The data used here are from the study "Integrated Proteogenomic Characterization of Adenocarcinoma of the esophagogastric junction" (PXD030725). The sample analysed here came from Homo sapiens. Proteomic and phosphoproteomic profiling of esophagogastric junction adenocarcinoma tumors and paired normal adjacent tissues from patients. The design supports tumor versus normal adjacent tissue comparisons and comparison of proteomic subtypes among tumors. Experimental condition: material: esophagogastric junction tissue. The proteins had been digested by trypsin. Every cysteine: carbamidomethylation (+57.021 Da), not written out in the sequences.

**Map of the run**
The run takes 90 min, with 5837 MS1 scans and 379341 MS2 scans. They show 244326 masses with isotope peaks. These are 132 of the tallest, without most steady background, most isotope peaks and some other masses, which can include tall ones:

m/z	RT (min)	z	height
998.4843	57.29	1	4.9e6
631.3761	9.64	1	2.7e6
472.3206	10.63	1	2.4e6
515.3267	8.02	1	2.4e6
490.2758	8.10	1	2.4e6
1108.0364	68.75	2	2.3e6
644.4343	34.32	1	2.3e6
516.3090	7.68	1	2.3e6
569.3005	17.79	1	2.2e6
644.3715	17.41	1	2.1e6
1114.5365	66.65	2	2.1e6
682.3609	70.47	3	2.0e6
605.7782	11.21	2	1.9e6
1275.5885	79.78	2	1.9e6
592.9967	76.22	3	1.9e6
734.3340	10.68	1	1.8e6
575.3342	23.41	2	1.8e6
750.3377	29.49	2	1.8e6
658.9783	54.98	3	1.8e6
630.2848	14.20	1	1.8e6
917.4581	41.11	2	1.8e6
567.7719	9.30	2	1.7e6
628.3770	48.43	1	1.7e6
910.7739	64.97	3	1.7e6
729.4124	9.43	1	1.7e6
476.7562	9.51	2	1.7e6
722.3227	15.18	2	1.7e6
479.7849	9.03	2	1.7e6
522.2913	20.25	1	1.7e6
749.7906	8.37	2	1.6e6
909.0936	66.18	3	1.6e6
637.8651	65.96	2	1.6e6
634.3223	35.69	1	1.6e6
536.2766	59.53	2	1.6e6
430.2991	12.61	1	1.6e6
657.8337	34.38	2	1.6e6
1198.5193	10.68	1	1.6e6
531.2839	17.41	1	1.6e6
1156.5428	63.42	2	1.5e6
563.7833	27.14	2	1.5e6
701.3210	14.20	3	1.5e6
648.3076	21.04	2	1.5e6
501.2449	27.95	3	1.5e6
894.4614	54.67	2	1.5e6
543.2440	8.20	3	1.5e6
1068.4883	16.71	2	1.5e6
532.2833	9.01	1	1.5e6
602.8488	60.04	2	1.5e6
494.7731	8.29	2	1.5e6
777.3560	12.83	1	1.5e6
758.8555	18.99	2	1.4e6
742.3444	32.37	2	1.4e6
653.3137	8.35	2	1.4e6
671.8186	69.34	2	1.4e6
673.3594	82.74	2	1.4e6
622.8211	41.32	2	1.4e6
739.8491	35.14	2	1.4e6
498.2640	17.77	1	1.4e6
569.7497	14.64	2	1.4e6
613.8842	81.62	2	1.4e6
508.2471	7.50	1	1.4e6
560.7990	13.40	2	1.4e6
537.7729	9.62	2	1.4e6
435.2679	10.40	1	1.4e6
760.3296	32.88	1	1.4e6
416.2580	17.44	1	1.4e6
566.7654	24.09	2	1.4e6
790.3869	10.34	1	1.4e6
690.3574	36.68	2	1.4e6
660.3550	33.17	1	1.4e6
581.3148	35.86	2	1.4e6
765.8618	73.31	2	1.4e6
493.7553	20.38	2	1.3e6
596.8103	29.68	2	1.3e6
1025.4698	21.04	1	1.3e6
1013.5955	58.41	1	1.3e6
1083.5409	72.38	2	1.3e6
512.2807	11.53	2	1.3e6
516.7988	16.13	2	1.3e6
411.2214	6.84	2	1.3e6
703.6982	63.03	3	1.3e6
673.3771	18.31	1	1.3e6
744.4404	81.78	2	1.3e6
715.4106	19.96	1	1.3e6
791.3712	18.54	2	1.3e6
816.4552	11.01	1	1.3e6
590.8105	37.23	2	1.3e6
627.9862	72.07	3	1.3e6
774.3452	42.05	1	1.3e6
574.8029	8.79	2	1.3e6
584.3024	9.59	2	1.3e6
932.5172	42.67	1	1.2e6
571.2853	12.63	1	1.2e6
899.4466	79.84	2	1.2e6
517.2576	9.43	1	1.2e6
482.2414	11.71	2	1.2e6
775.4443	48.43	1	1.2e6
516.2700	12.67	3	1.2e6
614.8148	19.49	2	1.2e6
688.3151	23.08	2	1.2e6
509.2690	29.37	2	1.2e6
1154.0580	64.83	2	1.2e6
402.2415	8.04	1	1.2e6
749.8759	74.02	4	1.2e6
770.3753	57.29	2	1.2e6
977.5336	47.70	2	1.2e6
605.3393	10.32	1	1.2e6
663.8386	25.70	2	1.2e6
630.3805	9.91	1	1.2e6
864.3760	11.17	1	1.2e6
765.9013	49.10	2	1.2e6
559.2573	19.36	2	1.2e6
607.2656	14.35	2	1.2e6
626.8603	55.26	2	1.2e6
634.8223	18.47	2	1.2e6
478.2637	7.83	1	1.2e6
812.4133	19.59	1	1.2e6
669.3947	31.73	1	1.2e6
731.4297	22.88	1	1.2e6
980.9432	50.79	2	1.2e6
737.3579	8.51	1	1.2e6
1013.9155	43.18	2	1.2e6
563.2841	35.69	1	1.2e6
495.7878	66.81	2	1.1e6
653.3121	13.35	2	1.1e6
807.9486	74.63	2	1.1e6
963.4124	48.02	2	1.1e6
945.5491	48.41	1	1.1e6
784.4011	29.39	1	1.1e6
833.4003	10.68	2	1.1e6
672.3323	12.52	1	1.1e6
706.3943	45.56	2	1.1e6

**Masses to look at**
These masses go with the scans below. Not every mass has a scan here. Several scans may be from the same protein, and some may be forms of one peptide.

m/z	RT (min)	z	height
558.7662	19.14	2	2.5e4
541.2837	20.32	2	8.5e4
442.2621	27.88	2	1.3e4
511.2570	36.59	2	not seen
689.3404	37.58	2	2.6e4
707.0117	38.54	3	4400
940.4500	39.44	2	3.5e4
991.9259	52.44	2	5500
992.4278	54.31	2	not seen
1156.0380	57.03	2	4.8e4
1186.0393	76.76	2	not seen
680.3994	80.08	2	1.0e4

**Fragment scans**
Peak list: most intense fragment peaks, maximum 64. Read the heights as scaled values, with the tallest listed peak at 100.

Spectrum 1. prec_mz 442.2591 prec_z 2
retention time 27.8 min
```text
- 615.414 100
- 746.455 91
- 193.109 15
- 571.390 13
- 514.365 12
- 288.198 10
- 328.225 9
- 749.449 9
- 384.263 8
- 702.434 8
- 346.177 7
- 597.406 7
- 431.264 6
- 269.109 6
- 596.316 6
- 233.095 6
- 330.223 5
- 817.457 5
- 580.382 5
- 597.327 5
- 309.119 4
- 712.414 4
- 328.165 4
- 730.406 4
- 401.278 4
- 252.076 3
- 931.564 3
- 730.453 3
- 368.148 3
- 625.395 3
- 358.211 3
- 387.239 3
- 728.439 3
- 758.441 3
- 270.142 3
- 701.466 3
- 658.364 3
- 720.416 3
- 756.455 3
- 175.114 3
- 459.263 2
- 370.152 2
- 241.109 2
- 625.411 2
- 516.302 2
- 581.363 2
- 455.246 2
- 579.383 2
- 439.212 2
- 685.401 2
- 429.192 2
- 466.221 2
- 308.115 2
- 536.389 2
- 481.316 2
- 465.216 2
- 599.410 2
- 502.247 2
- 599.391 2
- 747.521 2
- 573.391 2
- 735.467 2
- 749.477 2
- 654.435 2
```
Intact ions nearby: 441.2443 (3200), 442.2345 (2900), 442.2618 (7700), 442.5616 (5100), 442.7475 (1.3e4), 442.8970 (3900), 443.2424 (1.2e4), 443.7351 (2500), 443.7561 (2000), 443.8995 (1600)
Annotated peaks:
  175.114 y1 +R
  288.198 y2 +I
  401.278 y3 +L
  514.365 y4 +I
  615.414 y5 +T
  746.455 y6 +M
  269.109 b2 +HM
  370.152 b3 +T
  596.316 b5 +IL
  384.263 y3-NH3
  597.406 y5-H2O
  728.439 y6-H2O
  465.216 b4-H2O
  241.109 a2
  233.095 int. MT
  328.165 int. MTI-H2O
  346.177 int. MTI
  459.263 int. MTIL
Candidate: HMTILIR
Posterior probability: 98%

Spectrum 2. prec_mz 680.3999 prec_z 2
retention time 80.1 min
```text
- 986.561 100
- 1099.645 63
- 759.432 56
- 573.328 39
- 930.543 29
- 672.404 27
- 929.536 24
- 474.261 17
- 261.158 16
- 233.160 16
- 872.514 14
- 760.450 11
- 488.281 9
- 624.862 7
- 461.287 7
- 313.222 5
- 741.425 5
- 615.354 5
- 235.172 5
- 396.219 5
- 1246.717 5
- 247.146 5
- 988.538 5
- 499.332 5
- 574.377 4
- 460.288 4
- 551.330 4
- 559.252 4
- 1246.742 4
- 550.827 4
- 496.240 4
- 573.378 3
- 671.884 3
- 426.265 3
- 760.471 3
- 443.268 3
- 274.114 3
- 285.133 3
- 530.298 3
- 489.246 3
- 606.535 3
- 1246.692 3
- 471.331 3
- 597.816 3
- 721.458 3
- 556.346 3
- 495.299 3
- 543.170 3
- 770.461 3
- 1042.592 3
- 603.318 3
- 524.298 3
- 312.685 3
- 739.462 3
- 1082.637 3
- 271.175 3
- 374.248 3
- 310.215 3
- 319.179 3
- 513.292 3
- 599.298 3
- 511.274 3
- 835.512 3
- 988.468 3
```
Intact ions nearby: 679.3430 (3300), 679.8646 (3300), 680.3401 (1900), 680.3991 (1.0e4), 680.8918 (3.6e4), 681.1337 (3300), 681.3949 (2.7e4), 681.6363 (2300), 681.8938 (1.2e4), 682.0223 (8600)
Annotated peaks:
  474.261 y4
  573.328 y5 +V
  672.404 y6 +V
  759.432 y7 +S
  872.514 y8 +L
  929.536 y9 +G
  986.561 y10 +G
  1099.645 y11 +L
  1246.717 y12 +F
  261.158 b2 +IF
  374.248 b3 +L
  488.281 b5 +GG
  741.425 y7-H2O
  1082.637 y11-NH3
  615.354 y12-NH3++
  233.160 a2
  460.288 a5
  671.884 p-NH3++
Candidate: IFLGGLSVVLADR
Posterior probability: 99%

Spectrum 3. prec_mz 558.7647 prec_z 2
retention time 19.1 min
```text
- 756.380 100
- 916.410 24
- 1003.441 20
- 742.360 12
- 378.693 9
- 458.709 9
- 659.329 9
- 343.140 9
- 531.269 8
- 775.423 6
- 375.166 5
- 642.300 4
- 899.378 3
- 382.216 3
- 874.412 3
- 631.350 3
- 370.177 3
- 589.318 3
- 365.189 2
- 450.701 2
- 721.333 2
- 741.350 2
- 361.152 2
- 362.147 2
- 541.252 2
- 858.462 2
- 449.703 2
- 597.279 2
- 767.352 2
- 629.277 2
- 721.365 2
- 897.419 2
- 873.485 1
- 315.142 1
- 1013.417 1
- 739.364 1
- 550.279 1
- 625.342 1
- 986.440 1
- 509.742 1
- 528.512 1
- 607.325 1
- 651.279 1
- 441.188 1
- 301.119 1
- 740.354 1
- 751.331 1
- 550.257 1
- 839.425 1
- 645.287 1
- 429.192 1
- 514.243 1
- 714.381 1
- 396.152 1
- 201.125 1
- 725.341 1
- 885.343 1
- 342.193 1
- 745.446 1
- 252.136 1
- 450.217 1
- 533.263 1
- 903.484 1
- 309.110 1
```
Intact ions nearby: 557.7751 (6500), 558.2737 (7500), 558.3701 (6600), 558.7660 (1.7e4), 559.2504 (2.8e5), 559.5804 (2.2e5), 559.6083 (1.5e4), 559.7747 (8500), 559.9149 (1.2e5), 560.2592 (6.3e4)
Annotated peaks:
  375.166 y3 +PQM
  531.269 y4 +R
  659.329 y5 +Q
  756.380 y6 +P
  378.693 y6++
  916.410 y7 +C
  458.709 y7++
  1003.441 y8 +S
  201.125 b2 +LS
  361.152 b3 +C
  742.360 b6 +PQR
  514.243 y4-NH3
  642.300 y5-NH3
  370.177 y6-NH3++
  899.378 y7-NH3
  343.140 b3-H2O
  725.341 b6-NH3
  550.257 p-NH3++
  382.216 int. PQR
  607.325 int. PQRPQ
Candidate: LSCPQRPQM
Posterior probability: 99%

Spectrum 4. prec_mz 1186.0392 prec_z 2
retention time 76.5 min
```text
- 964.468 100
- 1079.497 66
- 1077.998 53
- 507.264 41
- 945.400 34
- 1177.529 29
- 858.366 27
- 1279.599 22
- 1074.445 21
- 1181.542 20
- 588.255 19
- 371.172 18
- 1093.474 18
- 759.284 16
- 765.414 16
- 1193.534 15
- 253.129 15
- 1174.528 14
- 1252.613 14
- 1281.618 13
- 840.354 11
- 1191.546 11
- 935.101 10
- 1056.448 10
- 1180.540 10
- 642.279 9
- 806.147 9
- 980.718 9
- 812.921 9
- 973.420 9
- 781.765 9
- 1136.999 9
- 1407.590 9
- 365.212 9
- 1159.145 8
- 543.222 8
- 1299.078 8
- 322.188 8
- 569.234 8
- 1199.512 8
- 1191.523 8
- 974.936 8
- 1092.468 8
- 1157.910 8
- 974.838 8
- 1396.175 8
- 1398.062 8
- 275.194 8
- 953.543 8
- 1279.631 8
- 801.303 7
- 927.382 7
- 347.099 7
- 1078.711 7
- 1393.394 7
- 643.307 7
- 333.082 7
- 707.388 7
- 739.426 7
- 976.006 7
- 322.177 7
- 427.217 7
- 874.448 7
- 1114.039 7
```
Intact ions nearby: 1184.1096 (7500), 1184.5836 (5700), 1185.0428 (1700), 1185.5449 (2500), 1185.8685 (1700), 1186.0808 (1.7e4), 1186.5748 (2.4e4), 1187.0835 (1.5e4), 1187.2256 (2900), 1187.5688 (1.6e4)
Annotated peaks:
  322.188 y2 +FR
  507.264 y4 +NA
  707.388 y6 +SL
  964.468 y8 +PC
  1079.497 y9 +D
  1180.540 y10 +T
  1279.599 y11 +V
  1077.998 y19++
  427.217 b4
  759.284 b7 +CGD
  858.366 b8 +V
  945.400 b9 +S
  1092.468 b10 +F
  1191.546 b11 +V
  1407.590 b13 +TD
  569.234 b5-H2O
  840.354 b8-H2O
  927.382 b9-H2O
  1074.445 b10-H2O
  1177.529 p-NH3++
  371.172 int. PLC
  543.222 int. PLCGD
Candidate: ESPLCGDVSFVTDPCSLNAFR
Posterior probability: 99%

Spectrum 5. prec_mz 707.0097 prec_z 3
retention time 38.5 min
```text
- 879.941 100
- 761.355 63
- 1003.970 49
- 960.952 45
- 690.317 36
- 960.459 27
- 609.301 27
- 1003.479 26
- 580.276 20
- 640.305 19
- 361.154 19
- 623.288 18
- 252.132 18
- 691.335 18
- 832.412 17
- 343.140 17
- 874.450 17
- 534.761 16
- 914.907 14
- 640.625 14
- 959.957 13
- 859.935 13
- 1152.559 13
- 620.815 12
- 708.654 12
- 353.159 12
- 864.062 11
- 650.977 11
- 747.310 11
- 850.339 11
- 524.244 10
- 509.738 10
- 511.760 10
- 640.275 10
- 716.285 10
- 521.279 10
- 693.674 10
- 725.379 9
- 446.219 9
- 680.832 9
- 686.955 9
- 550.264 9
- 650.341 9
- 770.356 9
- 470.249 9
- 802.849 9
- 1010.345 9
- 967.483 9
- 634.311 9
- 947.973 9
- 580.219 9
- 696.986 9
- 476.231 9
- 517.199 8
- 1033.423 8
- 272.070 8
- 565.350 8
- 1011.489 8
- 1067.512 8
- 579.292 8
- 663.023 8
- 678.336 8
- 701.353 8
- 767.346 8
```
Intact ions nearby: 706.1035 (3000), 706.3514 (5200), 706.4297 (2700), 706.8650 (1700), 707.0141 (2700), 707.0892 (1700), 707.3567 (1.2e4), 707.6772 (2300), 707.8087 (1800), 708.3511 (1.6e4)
Relative to scan 3, this peptide measures about 1002.49 Da heavier. Recurring here: scan 3's b3. Shifted by that mass, divided by the ion's charge: that scan's y6++ to 879.941 (y15++ here), y7++ to 959.957 (y16++ here).
Annotated peaks:
  690.317 y6
  761.355 y7 +A
  874.450 y8 +L
  1152.559 y10 +MF
  879.941 y15++
  959.957 y16++ +C
  640.305 y16+++
  1003.479 y17++ +S
  361.154 b3 +LSC
  967.483 b8
  623.288 b10++ +MF
  680.832 y12-NH3++
  343.140 b3-H2O
  960.459 y16++ M+1
Candidate: LSCPQRPQMFLASCQAPK
Posterior probability: 90%

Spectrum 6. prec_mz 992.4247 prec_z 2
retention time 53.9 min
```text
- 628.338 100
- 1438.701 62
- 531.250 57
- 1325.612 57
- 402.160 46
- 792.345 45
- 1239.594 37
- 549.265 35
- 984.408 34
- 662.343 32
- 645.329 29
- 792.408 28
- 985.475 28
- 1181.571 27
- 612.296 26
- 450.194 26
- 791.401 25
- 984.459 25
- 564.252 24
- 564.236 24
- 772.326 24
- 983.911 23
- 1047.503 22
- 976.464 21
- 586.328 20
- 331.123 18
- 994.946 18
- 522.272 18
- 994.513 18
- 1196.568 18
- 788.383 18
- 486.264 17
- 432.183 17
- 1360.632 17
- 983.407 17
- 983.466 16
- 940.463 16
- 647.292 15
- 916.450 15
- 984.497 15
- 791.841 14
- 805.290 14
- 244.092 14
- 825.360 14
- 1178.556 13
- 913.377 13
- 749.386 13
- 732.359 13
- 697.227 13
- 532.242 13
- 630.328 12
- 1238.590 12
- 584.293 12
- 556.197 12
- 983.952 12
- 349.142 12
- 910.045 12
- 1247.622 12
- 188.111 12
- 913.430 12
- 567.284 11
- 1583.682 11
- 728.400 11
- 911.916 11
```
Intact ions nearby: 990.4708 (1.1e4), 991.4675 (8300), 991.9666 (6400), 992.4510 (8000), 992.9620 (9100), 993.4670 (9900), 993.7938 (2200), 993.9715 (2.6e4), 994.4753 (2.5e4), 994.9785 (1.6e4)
Annotated peaks: none made
Candidate: unknown

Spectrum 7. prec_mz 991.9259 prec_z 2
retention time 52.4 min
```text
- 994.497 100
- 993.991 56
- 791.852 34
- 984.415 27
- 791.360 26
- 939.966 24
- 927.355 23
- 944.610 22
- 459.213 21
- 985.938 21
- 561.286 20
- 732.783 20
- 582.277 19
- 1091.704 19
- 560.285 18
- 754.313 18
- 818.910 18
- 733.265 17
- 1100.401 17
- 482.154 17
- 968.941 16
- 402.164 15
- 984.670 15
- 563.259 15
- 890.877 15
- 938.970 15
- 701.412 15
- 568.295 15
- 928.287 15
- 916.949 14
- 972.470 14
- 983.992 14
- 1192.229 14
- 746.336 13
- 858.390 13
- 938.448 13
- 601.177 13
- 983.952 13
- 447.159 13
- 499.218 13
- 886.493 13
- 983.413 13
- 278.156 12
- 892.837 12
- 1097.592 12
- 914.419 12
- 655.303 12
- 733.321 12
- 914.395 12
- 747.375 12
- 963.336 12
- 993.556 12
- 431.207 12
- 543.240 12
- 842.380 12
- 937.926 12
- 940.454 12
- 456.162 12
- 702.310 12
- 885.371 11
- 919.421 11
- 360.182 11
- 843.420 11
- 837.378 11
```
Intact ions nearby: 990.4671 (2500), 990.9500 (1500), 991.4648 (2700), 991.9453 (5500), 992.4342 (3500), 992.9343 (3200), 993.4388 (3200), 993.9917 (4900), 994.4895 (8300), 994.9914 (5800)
Annotated peaks:
  278.156 y2 +MK
  563.259 y5 +NGN
  791.360 y14++
  402.164 b4
  499.218 b5 +P
  431.207 y4-H2O
  754.313 b7-H2O
  983.413 p-NH3++
Candidate: ASQDPLCGLCGNFNGNMK
Posterior probability: 60%

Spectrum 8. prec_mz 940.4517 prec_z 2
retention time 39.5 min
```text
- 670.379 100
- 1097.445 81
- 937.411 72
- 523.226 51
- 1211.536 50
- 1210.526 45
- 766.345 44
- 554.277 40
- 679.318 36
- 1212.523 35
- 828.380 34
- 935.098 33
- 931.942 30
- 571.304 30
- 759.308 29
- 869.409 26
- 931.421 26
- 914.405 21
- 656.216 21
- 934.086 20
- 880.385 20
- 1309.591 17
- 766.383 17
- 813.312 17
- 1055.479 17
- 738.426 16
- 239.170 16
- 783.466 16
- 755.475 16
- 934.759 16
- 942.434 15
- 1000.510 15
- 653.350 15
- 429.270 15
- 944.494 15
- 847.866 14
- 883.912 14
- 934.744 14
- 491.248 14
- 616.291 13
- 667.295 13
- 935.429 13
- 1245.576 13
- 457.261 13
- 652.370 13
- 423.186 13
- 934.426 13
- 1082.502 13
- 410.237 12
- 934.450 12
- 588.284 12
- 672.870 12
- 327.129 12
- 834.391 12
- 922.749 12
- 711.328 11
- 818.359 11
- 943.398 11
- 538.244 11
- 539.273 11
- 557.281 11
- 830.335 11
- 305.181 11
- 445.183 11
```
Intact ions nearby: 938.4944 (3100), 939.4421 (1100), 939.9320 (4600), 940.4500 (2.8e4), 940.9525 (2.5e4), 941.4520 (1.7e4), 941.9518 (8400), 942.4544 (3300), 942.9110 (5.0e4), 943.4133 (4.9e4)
Annotated peaks:
  523.226 y4
  679.318 y6 +GV
  766.345 y7 +S
  880.385 y8 +N
  937.411 y9 +G
  1097.445 y10 +C
  1210.526 y11 +I
  1309.591 y12 +V
  883.912 y16++
  457.261 b4
  571.304 b5 +N
  670.379 b6 +V
  783.466 b7 +I
  1000.510 b9 +CG
  818.359 y15-H2O++
  554.277 b5-NH3
  652.370 b6-H2O
  653.350 b6-NH3
  429.270 a4
  931.942 p-NH3++
  445.183 int. ICGN
  1211.536 y11 M+1
Candidate: ILTENVICGNSGVTCSR
Posterior probability: 99%

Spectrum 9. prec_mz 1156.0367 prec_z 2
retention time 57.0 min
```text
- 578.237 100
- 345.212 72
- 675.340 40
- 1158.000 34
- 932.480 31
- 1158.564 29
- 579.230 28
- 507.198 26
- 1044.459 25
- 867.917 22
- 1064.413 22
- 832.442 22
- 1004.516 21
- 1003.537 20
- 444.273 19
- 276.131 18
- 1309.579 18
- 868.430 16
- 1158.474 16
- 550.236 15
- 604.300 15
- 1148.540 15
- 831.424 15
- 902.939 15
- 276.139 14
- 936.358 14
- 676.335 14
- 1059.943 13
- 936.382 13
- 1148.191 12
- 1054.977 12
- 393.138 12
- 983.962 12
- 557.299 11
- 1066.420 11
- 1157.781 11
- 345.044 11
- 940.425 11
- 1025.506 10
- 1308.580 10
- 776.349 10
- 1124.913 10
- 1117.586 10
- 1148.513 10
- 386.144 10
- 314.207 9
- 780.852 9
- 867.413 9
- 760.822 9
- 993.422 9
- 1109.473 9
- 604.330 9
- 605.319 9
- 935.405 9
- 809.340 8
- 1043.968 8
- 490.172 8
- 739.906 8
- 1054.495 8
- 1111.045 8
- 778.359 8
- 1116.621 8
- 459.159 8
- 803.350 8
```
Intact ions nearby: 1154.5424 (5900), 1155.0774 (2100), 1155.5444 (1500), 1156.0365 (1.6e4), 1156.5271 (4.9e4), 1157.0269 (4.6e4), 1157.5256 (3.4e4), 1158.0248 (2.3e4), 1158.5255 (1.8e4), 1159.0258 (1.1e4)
Annotated peaks:
  345.212 y3 +PTK
  444.273 y4 +V
  604.300 y5 +C
  675.340 y6 +A
  831.424 y8 +GV
  932.480 y9 +T
  1003.537 y10 +A
  1116.621 y11 +L
  867.413 y16++
  902.939 y17++ +A
  276.131 b3 +FGA
  507.198 b5 +AC
  578.237 b6 +A
  776.349 b8 +PT
  936.358 b9 +C
  1064.413 b10 +Q
  550.236 a6
Candidate: FGAACAPTCQMLATGVACVPTK
Posterior probability: 99%

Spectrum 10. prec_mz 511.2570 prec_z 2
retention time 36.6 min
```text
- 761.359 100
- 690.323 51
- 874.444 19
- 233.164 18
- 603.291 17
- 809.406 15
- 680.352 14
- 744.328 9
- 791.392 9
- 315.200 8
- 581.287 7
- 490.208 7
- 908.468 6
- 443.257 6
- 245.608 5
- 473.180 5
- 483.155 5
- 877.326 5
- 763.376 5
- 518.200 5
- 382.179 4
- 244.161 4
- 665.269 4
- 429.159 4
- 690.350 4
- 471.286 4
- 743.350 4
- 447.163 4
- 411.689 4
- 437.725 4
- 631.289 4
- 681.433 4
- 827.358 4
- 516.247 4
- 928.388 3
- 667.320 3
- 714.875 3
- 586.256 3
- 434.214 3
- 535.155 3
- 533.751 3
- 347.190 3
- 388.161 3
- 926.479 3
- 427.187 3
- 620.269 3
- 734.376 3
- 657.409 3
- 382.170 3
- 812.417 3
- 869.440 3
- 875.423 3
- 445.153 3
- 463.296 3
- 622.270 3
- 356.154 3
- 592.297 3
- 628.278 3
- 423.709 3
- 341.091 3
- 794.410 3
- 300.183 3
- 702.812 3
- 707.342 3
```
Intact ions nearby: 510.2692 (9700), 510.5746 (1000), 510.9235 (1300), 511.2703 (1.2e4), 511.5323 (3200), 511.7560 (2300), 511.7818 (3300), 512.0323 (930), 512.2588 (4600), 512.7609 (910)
Against scan 5, this peptide measures about 1097.51 Da lighter. The peaks in common include that scan's y6, y7 and y8.
Annotated peaks:
  315.200 y3 +APK
  443.257 y4 +Q
  603.291 y5 +C
  690.323 y6 +S
  761.359 y7 +A
  874.444 y8 +L
  437.725 y8++
  743.350 y7-H2O
  744.328 y7-NH3
  233.164 a2
  447.163 int. ASCQ
Candidate: FLASCQAPK
Posterior probability: 99%

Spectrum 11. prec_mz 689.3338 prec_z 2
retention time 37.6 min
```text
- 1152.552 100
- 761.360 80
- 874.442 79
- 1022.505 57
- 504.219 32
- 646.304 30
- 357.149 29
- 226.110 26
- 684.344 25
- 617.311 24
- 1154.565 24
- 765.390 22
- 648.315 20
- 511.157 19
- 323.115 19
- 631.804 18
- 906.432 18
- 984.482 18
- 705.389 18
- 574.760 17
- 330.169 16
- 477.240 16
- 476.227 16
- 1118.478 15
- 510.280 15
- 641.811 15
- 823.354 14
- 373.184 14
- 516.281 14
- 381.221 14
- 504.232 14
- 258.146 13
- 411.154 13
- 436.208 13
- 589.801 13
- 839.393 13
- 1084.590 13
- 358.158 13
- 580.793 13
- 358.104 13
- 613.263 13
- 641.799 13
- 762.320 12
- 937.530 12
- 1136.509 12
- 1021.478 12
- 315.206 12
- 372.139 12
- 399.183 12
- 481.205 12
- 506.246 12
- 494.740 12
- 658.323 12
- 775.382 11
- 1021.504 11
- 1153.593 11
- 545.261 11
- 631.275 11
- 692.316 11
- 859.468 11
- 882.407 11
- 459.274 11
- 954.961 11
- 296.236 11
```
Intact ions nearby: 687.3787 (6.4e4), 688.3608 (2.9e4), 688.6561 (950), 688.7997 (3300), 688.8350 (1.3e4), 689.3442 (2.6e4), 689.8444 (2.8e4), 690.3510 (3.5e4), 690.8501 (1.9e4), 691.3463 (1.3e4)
Against scan 10, this peptide measures about 356.15 Da heavier. Shared peaks include scan 10's y3, y7 and y8.
Annotated peaks:
  315.206 y3 +APK
  761.360 y7
  874.442 y8 +L
  1021.504 y9 +F
  1152.552 y10 +M
  504.232 b4
  617.311 b5 +L
  775.382 b7 +AS
  631.804 y11-H2O++
Candidate: PQMFLASCQAPK
Posterior probability: 99%

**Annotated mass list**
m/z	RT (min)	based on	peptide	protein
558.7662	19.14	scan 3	LSCPQRPQM	MUC6
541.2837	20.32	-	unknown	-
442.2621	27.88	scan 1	HMTILIR	MUC6
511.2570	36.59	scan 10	FLASCQAPK	MUC6
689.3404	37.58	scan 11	PQMFLASCQAPK	MUC6
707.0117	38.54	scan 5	LSCPQRPQMFLASCQAPK	MUC6
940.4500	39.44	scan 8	ILTENVICGNSGVTCSR	MUC6
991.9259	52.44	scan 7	ASQDPLCGLCGNFNGNMK (uncertain)	MUC6, if the peptide is right
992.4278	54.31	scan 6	unknown	-
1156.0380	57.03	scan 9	FGAACAPTCQMLATGVACVPTK	MUC6
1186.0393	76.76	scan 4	ESPLCGDVSFVTDPCSLNAFR	MUC6
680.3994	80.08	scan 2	IFLGGLSVVLADR	MUC6

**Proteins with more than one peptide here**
- Scans 1, 2, 3, 4, 5, 8, 9, 10 and 11: 9 peptides of Mucin-6 (MUC6, Q6W4X9). These scans cover residues 751-768, 781-802, 910-926, 930-942, 983-989 and 1033-1053 of its 2439 residues. Scan 7 may belong here too.